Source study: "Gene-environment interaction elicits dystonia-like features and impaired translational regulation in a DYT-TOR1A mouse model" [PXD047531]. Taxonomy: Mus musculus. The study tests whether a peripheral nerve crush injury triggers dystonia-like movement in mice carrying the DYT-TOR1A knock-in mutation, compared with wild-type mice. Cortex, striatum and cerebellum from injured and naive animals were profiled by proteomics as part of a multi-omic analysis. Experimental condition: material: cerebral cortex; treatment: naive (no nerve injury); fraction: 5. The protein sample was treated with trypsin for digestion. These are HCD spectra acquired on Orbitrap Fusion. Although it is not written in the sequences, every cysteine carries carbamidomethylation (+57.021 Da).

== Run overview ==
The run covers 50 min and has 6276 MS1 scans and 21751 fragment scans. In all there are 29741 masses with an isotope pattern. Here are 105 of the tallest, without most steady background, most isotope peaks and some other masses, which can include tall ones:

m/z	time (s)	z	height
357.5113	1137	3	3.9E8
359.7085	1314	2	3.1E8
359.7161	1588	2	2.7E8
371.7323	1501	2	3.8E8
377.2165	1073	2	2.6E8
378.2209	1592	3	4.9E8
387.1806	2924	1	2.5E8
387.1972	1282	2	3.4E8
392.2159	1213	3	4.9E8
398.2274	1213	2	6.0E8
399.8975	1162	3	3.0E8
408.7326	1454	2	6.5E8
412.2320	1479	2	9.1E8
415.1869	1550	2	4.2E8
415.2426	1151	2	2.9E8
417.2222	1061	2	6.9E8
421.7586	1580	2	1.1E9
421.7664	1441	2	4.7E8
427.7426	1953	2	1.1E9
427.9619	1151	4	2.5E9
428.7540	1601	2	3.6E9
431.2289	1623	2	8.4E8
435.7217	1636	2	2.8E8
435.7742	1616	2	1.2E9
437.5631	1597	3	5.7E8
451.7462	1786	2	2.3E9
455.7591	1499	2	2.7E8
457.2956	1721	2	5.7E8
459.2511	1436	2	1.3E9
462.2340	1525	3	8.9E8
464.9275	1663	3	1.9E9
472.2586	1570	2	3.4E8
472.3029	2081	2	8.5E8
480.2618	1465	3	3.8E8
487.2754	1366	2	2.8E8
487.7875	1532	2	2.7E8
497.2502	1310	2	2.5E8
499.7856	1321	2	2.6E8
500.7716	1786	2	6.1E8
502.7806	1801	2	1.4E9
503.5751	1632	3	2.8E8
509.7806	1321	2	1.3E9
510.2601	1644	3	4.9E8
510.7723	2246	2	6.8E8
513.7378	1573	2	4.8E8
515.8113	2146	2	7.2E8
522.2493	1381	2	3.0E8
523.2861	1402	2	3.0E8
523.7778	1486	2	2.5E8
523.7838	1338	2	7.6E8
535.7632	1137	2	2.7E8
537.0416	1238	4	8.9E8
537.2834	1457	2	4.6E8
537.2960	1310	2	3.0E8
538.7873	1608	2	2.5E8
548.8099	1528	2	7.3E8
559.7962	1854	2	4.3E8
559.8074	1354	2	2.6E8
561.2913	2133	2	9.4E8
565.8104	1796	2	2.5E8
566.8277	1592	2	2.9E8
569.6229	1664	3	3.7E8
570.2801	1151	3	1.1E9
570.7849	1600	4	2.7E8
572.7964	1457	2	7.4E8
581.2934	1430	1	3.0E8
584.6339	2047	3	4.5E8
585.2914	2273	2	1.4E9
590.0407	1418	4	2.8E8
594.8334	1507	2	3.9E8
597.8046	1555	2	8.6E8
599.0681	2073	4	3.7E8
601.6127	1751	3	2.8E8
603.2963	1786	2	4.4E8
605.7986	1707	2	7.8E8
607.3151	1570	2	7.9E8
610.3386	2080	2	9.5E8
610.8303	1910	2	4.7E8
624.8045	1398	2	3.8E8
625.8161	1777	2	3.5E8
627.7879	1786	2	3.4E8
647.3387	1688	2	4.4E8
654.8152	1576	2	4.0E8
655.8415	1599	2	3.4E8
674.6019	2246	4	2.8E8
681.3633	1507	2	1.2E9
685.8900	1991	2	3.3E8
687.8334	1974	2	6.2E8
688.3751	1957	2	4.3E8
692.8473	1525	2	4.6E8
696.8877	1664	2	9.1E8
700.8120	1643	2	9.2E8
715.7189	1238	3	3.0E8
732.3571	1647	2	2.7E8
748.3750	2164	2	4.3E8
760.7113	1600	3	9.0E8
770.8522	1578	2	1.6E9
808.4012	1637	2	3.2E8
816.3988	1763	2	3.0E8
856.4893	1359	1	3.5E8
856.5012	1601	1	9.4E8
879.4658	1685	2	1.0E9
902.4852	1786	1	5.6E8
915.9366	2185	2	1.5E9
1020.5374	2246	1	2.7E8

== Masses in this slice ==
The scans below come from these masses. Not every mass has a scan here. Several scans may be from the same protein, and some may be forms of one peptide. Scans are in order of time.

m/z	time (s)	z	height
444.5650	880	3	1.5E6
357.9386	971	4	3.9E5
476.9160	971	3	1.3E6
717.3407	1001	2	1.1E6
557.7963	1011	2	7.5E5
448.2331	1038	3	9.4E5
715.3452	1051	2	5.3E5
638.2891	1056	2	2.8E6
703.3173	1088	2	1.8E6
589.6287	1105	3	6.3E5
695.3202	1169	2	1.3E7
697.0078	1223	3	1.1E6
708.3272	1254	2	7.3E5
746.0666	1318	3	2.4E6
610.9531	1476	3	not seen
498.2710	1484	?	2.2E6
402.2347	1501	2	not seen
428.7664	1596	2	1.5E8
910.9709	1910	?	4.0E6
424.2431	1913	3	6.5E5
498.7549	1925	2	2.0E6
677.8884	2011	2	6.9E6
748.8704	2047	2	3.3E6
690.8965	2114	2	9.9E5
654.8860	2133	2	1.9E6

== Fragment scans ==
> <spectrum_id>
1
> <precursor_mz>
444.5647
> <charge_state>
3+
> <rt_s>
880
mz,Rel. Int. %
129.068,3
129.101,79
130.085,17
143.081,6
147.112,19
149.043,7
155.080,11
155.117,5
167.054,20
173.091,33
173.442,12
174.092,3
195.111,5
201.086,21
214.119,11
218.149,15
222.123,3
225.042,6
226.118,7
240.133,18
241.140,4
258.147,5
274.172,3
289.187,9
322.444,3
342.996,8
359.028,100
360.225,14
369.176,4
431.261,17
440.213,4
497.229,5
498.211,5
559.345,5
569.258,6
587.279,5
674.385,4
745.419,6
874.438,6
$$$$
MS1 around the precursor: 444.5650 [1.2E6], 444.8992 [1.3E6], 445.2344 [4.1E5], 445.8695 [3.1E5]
Best hit: AEEKEADKAAAAK
Conf.: 99%
Source protein: Brain acid soluble protein 1 (Basp1, Q91XV3)
Assignments: 129.101 y1-H2O+, 130.085 y1-NH3+, 147.112 y1+, 173.091 a2+, 174.092 a2+ iso1, 201.086 b2+, 214.119 internal AAA, 218.149 y2+, 289.187 y3+, 360.225 y4+, 431.261 y5+, 440.213 b4-H2O+, 569.258 b5-H2O+, 674.385 y7+, 745.419 y8+

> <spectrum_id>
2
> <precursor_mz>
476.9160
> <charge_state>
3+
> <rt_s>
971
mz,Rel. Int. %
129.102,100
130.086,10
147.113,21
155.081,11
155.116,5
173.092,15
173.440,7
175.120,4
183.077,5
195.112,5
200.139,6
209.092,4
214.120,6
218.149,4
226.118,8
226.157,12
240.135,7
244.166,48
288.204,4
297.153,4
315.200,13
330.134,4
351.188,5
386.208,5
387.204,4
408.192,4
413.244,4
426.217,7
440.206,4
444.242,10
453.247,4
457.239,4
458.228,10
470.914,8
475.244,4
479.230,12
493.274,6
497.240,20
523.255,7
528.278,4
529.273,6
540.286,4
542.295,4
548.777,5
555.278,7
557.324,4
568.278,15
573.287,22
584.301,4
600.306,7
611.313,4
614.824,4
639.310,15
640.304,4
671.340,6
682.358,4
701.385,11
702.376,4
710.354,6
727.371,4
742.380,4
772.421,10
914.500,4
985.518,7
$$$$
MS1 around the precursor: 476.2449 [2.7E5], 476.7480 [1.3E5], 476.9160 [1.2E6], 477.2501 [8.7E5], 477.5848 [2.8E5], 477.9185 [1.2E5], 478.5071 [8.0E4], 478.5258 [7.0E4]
Best hit: EADKAAAAKEEAPK
Conf.: 99%
Source protein: Brain acid soluble protein 1 (Basp1, Q91XV3)
Assignments: 129.102 y1-H2O+, 130.086 y1-NH3+, 147.113 y1+, 173.092 a2+, 183.077 b2-H2O+, 200.139 internal KA, 214.120 internal AAA, 226.157 y2-H2O+, 244.166 y2+, 315.200 y3+, 351.188 y6++, 444.242 y4+, 470.914 precursor-H2O+++, 493.274 y10++, 497.240 b5-H2O+, 548.777 b11-H2O++, 555.278 y5-H2O+, 557.324 y11++, 568.278 b6-H2O+, 573.287 y5+, 614.824 y12++, 639.310 b7-H2O+, 640.304 b7-NH3+, 701.385 y6+, 710.354 b8-H2O+, 772.421 y7+, 914.500 y9+, 985.518 y10+

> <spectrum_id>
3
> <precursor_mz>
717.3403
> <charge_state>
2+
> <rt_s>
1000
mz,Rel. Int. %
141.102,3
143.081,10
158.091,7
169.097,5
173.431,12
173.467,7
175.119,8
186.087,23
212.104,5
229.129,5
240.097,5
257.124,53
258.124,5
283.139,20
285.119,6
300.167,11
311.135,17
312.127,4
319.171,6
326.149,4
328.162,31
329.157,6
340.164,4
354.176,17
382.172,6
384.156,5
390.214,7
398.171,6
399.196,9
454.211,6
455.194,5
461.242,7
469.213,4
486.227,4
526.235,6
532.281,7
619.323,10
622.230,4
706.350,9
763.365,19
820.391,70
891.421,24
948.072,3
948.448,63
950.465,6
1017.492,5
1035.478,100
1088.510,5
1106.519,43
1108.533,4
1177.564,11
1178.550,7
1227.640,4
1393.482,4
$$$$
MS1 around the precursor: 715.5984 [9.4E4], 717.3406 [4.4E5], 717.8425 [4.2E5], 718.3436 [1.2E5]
Best hit: no peptide assigned

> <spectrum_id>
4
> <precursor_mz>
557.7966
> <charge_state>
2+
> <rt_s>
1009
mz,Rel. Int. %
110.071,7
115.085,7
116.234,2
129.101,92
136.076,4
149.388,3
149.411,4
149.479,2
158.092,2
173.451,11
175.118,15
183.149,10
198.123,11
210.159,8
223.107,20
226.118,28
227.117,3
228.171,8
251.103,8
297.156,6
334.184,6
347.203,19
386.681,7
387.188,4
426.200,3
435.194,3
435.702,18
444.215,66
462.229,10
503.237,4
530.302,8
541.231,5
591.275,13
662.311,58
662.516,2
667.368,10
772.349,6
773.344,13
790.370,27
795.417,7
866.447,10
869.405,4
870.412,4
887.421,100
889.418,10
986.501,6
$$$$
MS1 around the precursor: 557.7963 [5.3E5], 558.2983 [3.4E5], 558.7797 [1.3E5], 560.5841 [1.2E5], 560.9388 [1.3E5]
Best hit: KVPQAEDTAR
Conf.: 99%
Source protein: MAD2L1-binding protein (Mad2l1bp, Q9DCX1)
Assignments: 158.092 y1-NH3+, 175.118 y1+, 198.123 internal PQ-CO, 210.159 b2-H2O+, 226.118 internal PQ, 228.171 b2+, 297.156 internal PQA, 347.203 y3+, 386.681 y7-H2O++, 426.200 internal PQAE, 435.702 y8-NH3++, 444.215 y8++, 462.229 y4+, 591.275 y5+, 662.311 y6+, 773.344 y7-NH3+, 790.370 y7+, 869.405 y8-H2O+, 870.412 y8-H2O+ iso1, 887.421 y8+, 986.501 y9+

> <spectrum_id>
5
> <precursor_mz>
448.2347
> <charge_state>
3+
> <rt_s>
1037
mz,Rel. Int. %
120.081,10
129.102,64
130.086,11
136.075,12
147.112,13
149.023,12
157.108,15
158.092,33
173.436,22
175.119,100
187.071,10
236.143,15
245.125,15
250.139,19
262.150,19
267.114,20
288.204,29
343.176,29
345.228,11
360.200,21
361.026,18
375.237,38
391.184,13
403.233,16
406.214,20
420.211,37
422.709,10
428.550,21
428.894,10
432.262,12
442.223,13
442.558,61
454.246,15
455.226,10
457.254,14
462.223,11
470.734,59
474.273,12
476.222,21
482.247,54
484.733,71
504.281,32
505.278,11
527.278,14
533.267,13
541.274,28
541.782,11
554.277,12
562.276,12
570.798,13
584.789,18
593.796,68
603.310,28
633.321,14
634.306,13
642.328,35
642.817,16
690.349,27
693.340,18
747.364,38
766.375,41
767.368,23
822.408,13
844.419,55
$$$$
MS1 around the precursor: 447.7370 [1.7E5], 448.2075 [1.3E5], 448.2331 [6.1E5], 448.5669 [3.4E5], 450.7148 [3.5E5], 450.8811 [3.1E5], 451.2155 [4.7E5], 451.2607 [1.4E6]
Best hit: RGERPGGEELSR
Conf.: 99%
Source protein: rRNA methyltransferase 1, mitochondrial (Mrm1, Q99J25)
Assignments: 157.108 y1-H2O+, 158.092 y1-NH3+, 175.119 y1+, 187.071 internal GE, 245.125 y2-NH3+, 250.139 b4++, 262.150 y2+, 343.176 b3+, 375.237 y3+, 420.211 b8++, 422.709 y8++, 442.223 precursor-H2O+++, 442.558 precursor-NH3+++, 476.222 b9-NH3++, 482.247 b4-NH3+, 484.733 b9++, 504.281 y4+, 541.274 b10++, 584.789 b11++, 593.796 y11++, 633.321 y5+, 690.349 y6+, 693.340 b7-NH3+, 747.364 y7+, 844.419 y8+

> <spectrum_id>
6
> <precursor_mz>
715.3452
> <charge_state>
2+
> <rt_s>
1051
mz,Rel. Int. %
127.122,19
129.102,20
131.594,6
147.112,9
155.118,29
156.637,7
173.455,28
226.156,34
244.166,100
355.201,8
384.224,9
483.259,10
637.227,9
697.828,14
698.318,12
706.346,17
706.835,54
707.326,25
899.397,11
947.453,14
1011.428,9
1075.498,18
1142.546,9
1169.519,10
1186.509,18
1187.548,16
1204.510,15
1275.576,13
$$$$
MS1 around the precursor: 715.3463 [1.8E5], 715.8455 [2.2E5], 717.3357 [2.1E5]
Best hit: [+26.0157]-KAEGAGTEEEGTPK
Conf.: 90%
Source protein: Brain acid soluble protein 1 (Basp1, Q91XV3)
Assignments: 127.122 a1+, 129.102 y1-H2O+, 147.112 y1+, 155.118 b1+, 226.156 b2+, 244.166 y2+, 355.201 b3+, 384.224 y4-H2O+, 483.259 b5+, 706.346 precursor-H2O++, 706.835 precursor-NH3++, 899.397 b9+, 1011.428 b10-NH3+, 1075.498 y11+, 1186.509 b12+, 1204.510 y12+, 1275.576 y13+

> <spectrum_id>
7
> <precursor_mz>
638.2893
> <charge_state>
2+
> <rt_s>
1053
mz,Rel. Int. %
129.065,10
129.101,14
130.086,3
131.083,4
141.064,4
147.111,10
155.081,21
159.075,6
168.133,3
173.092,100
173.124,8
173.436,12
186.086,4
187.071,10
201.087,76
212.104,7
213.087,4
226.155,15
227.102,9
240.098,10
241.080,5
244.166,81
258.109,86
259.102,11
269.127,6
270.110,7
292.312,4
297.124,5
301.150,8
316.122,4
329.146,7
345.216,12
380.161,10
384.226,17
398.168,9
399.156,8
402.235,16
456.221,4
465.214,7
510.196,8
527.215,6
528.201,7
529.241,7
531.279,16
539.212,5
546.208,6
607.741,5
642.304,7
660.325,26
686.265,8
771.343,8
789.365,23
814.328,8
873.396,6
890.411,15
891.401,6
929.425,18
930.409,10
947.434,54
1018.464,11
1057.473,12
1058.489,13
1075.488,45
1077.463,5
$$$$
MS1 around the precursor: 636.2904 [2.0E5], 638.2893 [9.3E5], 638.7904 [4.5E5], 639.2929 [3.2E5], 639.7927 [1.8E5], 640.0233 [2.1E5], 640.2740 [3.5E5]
Against scan 6, the neutral mass is about 154.11 Da lighter. Shared peaks include that scan's y1+, y2+ and y11+. Moved by the same mass: scan 6's b3+ to 201.087 (b2+ here), b5+ to 329.146 (b4+ here).
Best hit: AEGAGTEEEGTPK
Conf.: 99%
Source protein: Brain acid soluble protein 1 (Basp1, Q91XV3)
Assignments: 129.065 internal GA, 129.101 y1-H2O+, 130.086 y1-NH3+, 131.083 internal GT-CO, 147.111 y1+, 159.075 internal GT, 173.092 a2+, 186.086 internal GAG, 187.071 internal EG, 201.087 b2+, 226.155 y2-H2O+, 240.098 b3-H2O+, 244.166 y2+, 258.109 b3+, 301.150 a4+, 329.146 b4+, 345.216 y3+, 384.226 y4-H2O+, 402.235 y4+, 465.214 y9-H2O++, 529.241 y11-H2O++, 531.279 y5+, 642.304 y6-H2O+, 660.325 y6+, 789.365 y7+, 890.411 y8+, 929.425 y9-H2O+, 930.409 y9-NH3+, 947.434 y9+, 1018.464 y10+, 1057.473 y11-H2O+, 1075.488 y11+

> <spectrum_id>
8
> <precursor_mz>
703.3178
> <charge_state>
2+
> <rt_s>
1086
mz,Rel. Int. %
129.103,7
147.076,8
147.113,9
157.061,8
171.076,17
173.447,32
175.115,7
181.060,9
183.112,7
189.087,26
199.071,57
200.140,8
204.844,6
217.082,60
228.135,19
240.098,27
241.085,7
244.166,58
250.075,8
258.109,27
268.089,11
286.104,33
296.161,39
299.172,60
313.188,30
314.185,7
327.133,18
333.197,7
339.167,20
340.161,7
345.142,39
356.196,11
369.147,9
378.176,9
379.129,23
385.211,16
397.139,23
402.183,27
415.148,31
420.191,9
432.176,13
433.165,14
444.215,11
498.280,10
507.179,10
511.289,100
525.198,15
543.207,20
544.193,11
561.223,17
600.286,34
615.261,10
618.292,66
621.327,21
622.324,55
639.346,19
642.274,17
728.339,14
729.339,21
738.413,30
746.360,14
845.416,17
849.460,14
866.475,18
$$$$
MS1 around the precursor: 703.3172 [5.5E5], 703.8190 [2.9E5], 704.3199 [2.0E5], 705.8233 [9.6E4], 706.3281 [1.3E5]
Best hit: ESSEQVQP[+15.9949]TCPK
Conf.: 60%
Close rivals: ESSEQVQPTCP[+15.9949]K (15%); none of these (25%)
The site of the modification is ambiguous.
Source protein: Tetraspanin-2 (Tspan2, Q922J6), if the peptide is right
Assignments for the first candidate: 129.103 y1-H2O+, 147.113 y1+, 189.087 a2+, 199.071 b2-H2O+, 217.082 b2+, 244.166 y2+, 286.104 b3-H2O+, 327.133 internal SEQ-H2O, 345.142 internal SEQ, 356.196 internal QVQ, 415.148 b4-H2O+, 432.176 internal SSEQ, 433.165 b4+, 543.207 b5-H2O+, 544.193 b5-NH3+, 561.223 b5+, 600.286 y5-H2O+, 618.292 y5+, 642.274 b6-H2O+, 728.339 y6-H2O+, 746.360 y6+, 845.416 y7+

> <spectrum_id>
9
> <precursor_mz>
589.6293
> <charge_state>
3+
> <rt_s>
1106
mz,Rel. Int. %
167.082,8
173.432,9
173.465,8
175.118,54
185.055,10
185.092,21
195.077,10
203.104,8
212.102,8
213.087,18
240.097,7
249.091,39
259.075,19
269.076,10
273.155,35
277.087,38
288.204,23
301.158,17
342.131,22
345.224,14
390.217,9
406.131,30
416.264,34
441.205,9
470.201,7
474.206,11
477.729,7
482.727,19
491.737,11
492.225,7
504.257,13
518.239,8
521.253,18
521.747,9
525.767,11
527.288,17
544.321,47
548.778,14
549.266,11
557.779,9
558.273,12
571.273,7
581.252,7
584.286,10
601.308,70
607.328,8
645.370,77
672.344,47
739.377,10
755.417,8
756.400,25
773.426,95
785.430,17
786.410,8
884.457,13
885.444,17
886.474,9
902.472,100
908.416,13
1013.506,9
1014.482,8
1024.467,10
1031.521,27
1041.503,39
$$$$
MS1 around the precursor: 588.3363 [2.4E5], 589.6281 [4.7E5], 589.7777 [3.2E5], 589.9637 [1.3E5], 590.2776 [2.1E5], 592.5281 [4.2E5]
Best hit: KNNIHCNTIAPNAGSR
Conf.: 99%
Source protein: Peroxisomal multifunctional enzyme type 2 (Hsd17b4, P51660)
Assignments: 175.118 y1+, 301.158 y6++, 390.217 y4+, 441.205 b7++, 482.727 b8-H2O++, 491.737 b8++, 504.257 y5+, 584.286 y6-NH3+, 601.308 y6+, 607.328 b5+, 672.344 y7+, 785.430 y8+, 886.474 y9+
Another precursor seems to contribute: M[+15.9949]EEQTQQIR/2 at m/z 589.78, with 277.087 b2+, 288.204 y2+, 406.131 b3+, 416.264 y3+, 544.321 y4+, 645.370 y5+, 773.426 y6+, 902.472 y7+, 1031.521 y8+

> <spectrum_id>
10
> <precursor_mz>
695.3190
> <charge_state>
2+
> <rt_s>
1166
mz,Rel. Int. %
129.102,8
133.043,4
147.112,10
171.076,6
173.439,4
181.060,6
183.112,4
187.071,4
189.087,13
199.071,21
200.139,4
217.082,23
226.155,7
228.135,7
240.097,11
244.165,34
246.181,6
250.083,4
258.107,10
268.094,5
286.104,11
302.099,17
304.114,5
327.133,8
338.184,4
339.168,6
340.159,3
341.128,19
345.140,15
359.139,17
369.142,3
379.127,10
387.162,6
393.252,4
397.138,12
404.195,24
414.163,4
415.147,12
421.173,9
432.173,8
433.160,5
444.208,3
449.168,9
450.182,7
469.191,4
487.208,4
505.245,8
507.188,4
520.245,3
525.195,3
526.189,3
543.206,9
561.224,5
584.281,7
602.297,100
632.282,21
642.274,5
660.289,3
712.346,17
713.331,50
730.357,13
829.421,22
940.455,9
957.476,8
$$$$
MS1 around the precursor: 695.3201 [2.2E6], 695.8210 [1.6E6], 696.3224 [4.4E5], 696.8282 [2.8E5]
Best hit: ESSEQVQPTCPK
Conf.: 99%
Source protein: Tetraspanin-2 (Tspan2, Q922J6)
Assignments: 129.102 y1-H2O+, 133.043 immonium C(cam), 147.112 y1+, 189.087 a2+, 199.071 b2-H2O+, 200.139 internal QV-CO, 217.082 b2+, 226.155 y2-H2O+, 228.135 internal QV, 240.097 internal EQ-H2O, 244.165 y2+, 258.107 internal EQ, 286.104 b3-H2O+, 304.114 b3+, 327.133 internal SEQ-H2O, 341.128 internal PTC-H2O, 345.140 internal SEQ, 359.139 internal PTC, 404.195 y3+, 415.147 b4-H2O+, 432.173 internal SSEQ, 433.160 b4+, 444.208 internal SEQV, 505.245 y4+, 543.206 b5-H2O+, 561.224 b5+, 584.281 y5-H2O+, 602.297 y5+, 642.274 b6-H2O+, 660.289 b6+, 712.346 y6-H2O+, 713.331 y6-NH3+, 730.357 y6+, 829.421 y7+, 940.455 y8-NH3+, 957.476 y8+

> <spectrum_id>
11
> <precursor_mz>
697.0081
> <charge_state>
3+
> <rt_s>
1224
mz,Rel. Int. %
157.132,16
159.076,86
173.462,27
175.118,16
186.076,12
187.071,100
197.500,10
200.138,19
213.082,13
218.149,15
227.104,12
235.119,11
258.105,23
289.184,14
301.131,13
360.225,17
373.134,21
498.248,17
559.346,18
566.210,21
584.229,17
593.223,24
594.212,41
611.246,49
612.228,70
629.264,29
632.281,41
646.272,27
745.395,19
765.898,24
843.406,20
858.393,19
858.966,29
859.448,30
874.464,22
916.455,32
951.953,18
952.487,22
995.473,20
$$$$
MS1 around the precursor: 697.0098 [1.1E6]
Against scan 1, this peptide measures about 757.33 Da heavier. The peaks in common include that scan's y2+, y3+ and y4+.
Best hit: DAADGEAKAEEKEADKAAAAK
Conf.: 90%
Source protein: Brain acid soluble protein 1 (Basp1, Q91XV3)
Assignments: 159.076 a2+, 187.071 b2+, 200.138 y2-H2O+, 218.149 y2+, 258.105 b3+, 289.184 y3+, 360.225 y4+, 373.134 b4+, 559.346 y6+, 612.228 b7-H2O+, 765.898 y15++, 874.464 y9+, 916.455 y18++

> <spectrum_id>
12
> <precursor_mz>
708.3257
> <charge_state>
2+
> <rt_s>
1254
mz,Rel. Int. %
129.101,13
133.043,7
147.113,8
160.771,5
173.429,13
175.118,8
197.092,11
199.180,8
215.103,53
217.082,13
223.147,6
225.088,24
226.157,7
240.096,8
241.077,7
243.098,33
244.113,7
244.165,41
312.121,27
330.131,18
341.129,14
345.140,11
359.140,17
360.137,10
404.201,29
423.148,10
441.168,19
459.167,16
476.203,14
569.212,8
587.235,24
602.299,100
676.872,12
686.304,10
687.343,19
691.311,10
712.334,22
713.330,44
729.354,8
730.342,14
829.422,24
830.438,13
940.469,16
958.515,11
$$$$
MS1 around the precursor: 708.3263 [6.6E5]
Against scan 10, the neutral mass is about 26.01 Da heavier. Shared peaks include that scan's y1+, y2+, y3+, y5+, y6+ and y7+. Moved by the same mass: scan 10's b2+ to 243.098, b3+ to 330.131, b4+ to 459.167, b5+ to 587.235, b6+ to 686.304.
Best hit: [+26.0157]-ESSEQVQPTCPK
Conf.: 90%
Source protein: Tetraspanin-2 (Tspan2, Q922J6)
Assignments: 129.101 y1-H2O+, 133.043 immonium C(cam), 147.113 y1+, 215.103 a2+, 217.082 internal SE, 225.088 b2-H2O+, 226.157 y2-H2O+, 243.098 b2+, 244.165 y2+, 312.121 b3-H2O+, 330.131 b3+, 341.129 internal PTC-H2O, 345.140 internal SEQ, 359.140 internal PTC, 404.201 y3+, 441.168 b4-H2O+, 459.167 b4+, 569.212 b5-H2O+, 587.235 b5+, 602.299 y5+, 686.304 b6+, 712.334 y6-H2O+, 713.330 y6-NH3+, 730.342 y6+, 829.422 y7+, 940.469 y8-NH3+

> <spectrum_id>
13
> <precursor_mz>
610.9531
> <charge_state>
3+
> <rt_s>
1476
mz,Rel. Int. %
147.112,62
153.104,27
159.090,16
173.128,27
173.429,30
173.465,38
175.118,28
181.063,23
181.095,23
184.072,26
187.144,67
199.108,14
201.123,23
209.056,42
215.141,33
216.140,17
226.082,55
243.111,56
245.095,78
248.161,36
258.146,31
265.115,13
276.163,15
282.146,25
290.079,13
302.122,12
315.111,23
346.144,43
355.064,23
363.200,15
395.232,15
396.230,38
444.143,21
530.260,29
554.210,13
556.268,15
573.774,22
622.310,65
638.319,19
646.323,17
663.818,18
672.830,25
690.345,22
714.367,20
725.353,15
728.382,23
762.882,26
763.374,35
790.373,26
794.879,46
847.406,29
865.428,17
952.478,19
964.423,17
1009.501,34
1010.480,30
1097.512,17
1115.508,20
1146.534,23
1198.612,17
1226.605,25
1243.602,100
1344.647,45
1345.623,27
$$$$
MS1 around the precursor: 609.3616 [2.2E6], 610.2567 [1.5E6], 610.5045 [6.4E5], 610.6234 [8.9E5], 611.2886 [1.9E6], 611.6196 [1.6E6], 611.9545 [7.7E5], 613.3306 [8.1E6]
Best hit: NQPM[+15.9949]TPEAVRDNWEK
Conf.: 90%
Source protein: Peroxisomal multifunctional enzyme type 2 (Hsd17b4, P51660)
Assignments: 147.112 y1+, 159.090 immonium W, 226.082 b2-NH3+, 243.111 b2+, 258.146 y2-H2O+, 346.144 internal PM[+15.9949]T, 573.774 y9++, 622.310 y10++, 663.818 y11-H2O++, 672.830 y11++, 794.879 y13++, 847.406 y6+, 1146.534 y9+, 1243.602 y10+, 1344.647 y11+

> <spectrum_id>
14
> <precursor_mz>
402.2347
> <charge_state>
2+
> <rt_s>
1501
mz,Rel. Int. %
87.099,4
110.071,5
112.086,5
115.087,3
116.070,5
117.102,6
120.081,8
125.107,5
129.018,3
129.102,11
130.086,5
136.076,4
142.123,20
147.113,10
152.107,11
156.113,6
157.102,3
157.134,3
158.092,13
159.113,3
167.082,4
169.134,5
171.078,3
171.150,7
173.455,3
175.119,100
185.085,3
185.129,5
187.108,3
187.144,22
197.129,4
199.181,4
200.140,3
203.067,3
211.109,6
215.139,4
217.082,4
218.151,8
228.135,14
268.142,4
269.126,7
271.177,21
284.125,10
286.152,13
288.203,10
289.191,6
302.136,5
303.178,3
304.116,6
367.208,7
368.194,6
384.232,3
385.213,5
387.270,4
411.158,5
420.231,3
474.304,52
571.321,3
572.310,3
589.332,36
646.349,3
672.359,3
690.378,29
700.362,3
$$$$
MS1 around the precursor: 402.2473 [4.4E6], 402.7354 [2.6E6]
Best hit: LTDSVLR
Conf.: 99%
Source protein: WD repeat-containing protein 82 (Wdr82, Q8BFQ4)
Assignments: 112.086 immonium R-NH3, 158.092 y1-NH3+, 159.113 internal SV-CO, 175.119 y1+, 187.108 internal SV, 187.144 a2+, 197.129 b2-H2O+, 203.067 internal DS, 215.139 b2+, 217.082 internal TD, 271.177 y2-NH3+, 284.125 internal DSV-H2O, 288.203 y2+, 302.136 internal DSV, 304.116 internal TDS, 387.270 y3+, 474.304 y4+, 571.321 y5-H2O+, 572.310 y5-NH3+, 589.332 y5+, 690.378 y6+

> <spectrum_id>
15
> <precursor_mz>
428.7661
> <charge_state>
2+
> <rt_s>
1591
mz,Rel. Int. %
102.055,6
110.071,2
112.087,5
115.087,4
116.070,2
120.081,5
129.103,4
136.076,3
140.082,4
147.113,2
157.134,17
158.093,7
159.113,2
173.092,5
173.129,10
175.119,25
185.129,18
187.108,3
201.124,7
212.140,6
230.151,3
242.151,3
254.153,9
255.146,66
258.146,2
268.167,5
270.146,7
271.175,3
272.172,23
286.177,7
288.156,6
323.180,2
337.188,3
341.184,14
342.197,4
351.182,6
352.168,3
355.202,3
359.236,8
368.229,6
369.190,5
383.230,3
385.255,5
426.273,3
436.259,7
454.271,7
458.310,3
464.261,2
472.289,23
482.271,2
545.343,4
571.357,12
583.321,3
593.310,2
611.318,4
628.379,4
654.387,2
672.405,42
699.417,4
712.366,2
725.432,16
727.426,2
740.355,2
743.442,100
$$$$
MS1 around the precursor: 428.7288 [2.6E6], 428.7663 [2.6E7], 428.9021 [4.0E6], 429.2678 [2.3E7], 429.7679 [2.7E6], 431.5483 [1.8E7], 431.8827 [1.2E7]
Best hit: LADVVLAR
Conf.: 95%
Source protein: RNA-binding protein 48 (Rbm48, H9H9R8)
Assignments: 112.087 immonium R-NH3, 157.134 a2+, 158.093 y1-NH3+, 175.119 y1+, 185.129 b2+, 359.236 y3+, 458.310 y4+, 672.405 y6+, 725.432 y7-H2O+, 743.442 y7+

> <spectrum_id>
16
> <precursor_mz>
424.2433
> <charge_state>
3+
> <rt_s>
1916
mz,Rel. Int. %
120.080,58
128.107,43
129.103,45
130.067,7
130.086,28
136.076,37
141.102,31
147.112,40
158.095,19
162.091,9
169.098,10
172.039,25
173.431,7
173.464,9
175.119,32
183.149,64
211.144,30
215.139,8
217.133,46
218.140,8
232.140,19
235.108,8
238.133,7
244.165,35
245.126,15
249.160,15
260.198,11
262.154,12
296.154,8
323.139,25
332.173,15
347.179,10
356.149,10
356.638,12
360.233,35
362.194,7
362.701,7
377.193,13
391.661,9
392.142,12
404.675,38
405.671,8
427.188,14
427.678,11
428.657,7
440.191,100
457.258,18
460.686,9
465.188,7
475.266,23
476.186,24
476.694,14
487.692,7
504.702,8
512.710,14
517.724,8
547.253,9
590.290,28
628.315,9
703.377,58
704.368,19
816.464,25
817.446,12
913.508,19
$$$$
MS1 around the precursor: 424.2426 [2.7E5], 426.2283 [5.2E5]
Best hit: LPFPIIDDKGR
Conf.: 99%
Source protein: Peroxiredoxin-6 (Prdx6, O08709)
Assignments: 120.080 immonium F, 158.095 y1-NH3+, 175.119 y1+, 183.149 a2+, 211.144 b2+, 232.140 y2+, 238.133 y4++, 360.233 y3+, 457.258 y8++, 475.266 y4+, 590.290 y5+, 703.377 y6+, 816.464 y7+, 913.508 y8+

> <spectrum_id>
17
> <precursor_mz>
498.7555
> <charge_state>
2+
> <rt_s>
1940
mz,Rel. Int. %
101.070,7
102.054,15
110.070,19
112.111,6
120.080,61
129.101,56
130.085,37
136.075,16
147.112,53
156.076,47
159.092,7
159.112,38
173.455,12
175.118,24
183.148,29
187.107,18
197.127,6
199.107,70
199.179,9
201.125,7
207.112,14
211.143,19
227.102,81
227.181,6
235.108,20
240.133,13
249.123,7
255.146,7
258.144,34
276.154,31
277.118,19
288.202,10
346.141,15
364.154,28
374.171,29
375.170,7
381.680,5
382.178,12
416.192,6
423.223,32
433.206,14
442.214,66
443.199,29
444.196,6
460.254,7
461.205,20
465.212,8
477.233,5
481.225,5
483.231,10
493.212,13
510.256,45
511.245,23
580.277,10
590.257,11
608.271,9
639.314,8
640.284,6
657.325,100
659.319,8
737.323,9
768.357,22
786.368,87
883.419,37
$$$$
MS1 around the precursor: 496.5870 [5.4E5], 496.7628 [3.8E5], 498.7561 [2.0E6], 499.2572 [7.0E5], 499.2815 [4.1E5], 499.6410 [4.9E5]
Best hit: LPEFSFEK
Conf.: 99%
Source protein: Endoplasmic reticulum junction formation protein lunapark (Lnpk, Q7TQ95)
Assignments: 102.054 immonium E, 120.080 immonium F, 129.101 y1-H2O+, 130.085 y1-NH3+, 147.112 y1+, 183.148 a2+, 199.107 internal PE-CO, 207.112 internal FS-CO, 211.143 b2+, 227.102 internal PE, 235.108 internal FS, 249.123 internal EF-CO, 258.144 y2-H2O+, 276.154 y2+, 277.118 internal EF, 374.171 internal PEF, 382.178 internal FSF, 423.223 y3+, 433.206 y7-H2O++, 442.214 y7++, 461.205 internal PEFS, 510.256 y4+, 608.271 internal PEFSF, 639.314 y5-H2O+, 657.325 y5+, 768.357 y6-H2O+, 786.368 y6+, 883.419 y7+

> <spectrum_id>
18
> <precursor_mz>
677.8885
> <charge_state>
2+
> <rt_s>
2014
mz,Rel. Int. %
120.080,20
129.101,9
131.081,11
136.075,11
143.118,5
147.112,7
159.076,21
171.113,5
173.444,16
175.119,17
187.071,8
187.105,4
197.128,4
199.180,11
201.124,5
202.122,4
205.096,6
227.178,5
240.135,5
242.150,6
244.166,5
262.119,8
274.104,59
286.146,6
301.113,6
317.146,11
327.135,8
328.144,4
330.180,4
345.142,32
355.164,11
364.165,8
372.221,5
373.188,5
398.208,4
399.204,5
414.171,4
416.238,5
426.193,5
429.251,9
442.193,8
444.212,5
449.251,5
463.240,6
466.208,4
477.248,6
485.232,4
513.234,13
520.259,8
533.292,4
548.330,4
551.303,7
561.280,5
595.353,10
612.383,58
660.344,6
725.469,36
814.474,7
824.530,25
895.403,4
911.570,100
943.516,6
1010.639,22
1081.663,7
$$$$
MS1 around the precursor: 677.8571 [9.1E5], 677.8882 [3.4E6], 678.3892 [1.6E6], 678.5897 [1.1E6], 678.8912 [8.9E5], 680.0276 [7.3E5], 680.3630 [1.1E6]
Best hit: SADAVSVIPVLQR
Conf.: 99%
Source protein: ADP-sugar pyrophosphatase (Nudt5, Q9JKX6)
Assignments: 131.081 a2+, 143.118 internal AV-CO, 159.076 b2+, 171.113 internal AV, 175.119 y1+, 187.071 internal AD, 197.128 internal PV, 242.150 internal LQ, 274.104 b3+, 317.146 a4+, 327.135 b4-H2O+, 345.142 b4+, 426.193 b5-H2O+, 444.212 b5+, 513.234 b6-H2O+, 595.353 y5-NH3+, 612.383 y5+, 725.469 y6+, 824.530 y7+, 911.570 y8+, 1010.639 y9+, 1081.663 y10+

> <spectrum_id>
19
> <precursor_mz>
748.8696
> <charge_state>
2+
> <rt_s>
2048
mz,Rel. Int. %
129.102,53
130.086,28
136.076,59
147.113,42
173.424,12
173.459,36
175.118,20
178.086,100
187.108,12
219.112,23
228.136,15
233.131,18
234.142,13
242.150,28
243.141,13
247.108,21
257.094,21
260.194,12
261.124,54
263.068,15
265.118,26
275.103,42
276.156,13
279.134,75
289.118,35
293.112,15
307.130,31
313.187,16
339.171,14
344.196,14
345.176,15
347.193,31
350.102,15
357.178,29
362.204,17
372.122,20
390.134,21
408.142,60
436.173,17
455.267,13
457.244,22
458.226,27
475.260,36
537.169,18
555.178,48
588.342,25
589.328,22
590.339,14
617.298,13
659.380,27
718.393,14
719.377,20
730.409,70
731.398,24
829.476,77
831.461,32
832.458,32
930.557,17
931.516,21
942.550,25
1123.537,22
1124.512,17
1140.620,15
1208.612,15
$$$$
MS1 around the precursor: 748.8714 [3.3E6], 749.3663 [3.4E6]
Best hit: [+42.0106]-YSDM[+15.9949]IVAAIQAEK
Conf.: 90%
Source protein: Histone H1.0 (H1-0, P10922)
Assignments: 129.102 y1-H2O+, 130.086 y1-NH3+, 136.076 immonium Y, 147.113 y1+, 178.086 a1+, 242.150 internal IQ, 263.068 internal DM[+15.9949], 265.118 a2+, 275.103 b2-H2O+, 276.156 y2+, 293.112 b2+, 313.187 internal AIQ, 347.193 y3+, 350.102 internal SDM[+15.9949], 390.134 b3-H2O+, 408.142 b3+, 457.244 y4-H2O+, 458.226 y4-NH3+, 475.260 y4+, 537.169 b4-H2O+, 555.178 b4+, 588.342 y5+, 659.380 y6+, 730.409 y7+, 829.476 y8+, 942.550 y9+, 1140.620 y11-CH4SO+

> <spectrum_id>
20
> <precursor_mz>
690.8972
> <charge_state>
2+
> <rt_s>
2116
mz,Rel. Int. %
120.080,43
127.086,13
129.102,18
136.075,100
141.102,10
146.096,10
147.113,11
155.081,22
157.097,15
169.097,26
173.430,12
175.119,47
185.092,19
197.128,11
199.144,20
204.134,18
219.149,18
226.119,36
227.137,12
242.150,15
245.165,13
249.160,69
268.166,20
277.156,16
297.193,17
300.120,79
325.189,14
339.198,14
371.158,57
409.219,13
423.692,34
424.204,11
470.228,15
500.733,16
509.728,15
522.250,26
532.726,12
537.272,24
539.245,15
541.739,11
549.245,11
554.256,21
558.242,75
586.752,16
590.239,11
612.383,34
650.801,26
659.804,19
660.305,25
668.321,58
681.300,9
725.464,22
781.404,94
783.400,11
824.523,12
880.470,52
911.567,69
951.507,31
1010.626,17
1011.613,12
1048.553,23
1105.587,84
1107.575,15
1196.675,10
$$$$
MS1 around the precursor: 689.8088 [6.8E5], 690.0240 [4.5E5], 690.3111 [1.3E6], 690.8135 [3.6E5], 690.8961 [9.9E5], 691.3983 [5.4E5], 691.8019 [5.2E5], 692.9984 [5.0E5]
Relative to scan 18, the neutral mass is about 26.02 Da heavier. Recurring here: that scan's y1+, y5+, y6+, y7+, y8+ and y9+. Moved by the same mass: scan 18's b2+ to 185.092, b3+ to 300.120, b4+ to 371.158, b5+ to 470.228.
Best hit: [+26.0157]-SADAVSVIPVLQR
Conf.: 85%
Close rivals: none of these (15%)
Source protein: ADP-sugar pyrophosphatase (Nudt5, Q9JKX6)
Assignments: 157.097 a2+, 175.119 y1+, 185.092 b2+, 300.120 b3+, 371.158 b4+, 470.228 b5+, 539.245 b6-H2O+, 612.383 y5+, 725.464 y6+, 824.523 y7+, 911.567 y8+, 1010.626 y9+

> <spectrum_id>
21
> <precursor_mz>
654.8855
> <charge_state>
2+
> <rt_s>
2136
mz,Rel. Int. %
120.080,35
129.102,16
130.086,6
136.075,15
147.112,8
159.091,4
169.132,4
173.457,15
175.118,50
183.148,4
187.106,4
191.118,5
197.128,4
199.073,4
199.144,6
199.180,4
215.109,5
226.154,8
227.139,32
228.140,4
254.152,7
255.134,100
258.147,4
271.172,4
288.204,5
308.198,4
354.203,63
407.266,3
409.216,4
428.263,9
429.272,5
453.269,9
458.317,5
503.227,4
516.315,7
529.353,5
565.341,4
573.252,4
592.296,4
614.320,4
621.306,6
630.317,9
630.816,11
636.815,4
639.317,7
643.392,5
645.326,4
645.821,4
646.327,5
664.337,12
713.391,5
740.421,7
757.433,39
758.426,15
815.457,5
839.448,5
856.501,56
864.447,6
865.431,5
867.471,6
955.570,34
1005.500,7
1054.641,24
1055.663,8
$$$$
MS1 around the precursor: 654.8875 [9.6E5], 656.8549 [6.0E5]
Best hit: [+26.0157]-IDVVVNNAGILR
Conf.: 85%
Close rivals: none of these (15%)
Source protein: Peroxisomal multifunctional enzyme type 2 (Hsd17b4, P51660)
Assignments: 175.118 y1+, 199.144 internal VV, 227.139 a2+, 228.140 a2+ iso1, 255.134 b2+, 271.172 y2-NH3+, 288.204 y2+, 354.203 b3+, 453.269 b4+, 458.317 y4+, 529.353 y5+, 643.392 y6+, 757.433 y7+, 856.501 y8+, 955.570 y9+, 1054.641 y10+

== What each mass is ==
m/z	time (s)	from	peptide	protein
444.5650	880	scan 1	AEEKEADKAAAAK	Basp1
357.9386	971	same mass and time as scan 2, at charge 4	EADKAAAAKEEAPK	Basp1
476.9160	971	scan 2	EADKAAAAKEEAPK	Basp1
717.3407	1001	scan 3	not assigned	-
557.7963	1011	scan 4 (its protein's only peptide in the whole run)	KVPQAEDTAR	Mad2l1bp (rests on one peptide)
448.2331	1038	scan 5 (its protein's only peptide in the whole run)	RGERPGGEELSR	Mrm1 (rests on one peptide)
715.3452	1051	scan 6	[+26.0157]-KAEGAGTEEEGTPK	Basp1
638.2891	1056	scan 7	AEGAGTEEEGTPK	Basp1
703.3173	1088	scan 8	ESSEQVQP[+15.9949]TCPK (uncertain)	Tspan2, if the peptide is right
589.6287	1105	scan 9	KNNIHCNTIAPNAGSR	Hsd17b4
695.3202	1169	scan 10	ESSEQVQPTCPK	Tspan2
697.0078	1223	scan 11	DAADGEAKAEEKEADKAAAAK	Basp1
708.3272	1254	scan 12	[+26.0157]-ESSEQVQPTCPK	Tspan2
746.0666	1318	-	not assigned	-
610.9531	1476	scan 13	NQPM[+15.9949]TPEAVRDNWEK	Hsd17b4
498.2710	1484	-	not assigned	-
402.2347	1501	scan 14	LTDSVLR	Wdr82
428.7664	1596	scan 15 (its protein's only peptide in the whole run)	LADVVLAR	Rbm48 (rests on one peptide)
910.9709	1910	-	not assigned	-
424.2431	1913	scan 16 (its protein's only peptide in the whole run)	LPFPIIDDKGR	Prdx6 (rests on one peptide)
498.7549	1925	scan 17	LPEFSFEK	Lnpk
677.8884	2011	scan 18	SADAVSVIPVLQR	Nudt5
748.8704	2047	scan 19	[+42.0106]-YSDM[+15.9949]IVAAIQAEK	H1-0
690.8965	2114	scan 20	[+26.0157]-SADAVSVIPVLQR	Nudt5
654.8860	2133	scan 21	[+26.0157]-IDVVVNNAGILR	Hsd17b4

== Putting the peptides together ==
- Scans 1, 2, 6, 7 and 11: 5 peptides of Brain acid soluble protein 1 (Basp1, Q91XV3). These scans cover residues 25-38 and 61-86 of its 226 residues.
- Scans 9, 13 and 21: 3 peptides of Peroxisomal multifunctional enzyme type 2 (Hsd17b4, P51660). These scans cover residues 93-104, 184-199 and 261-275 of its 735 residues.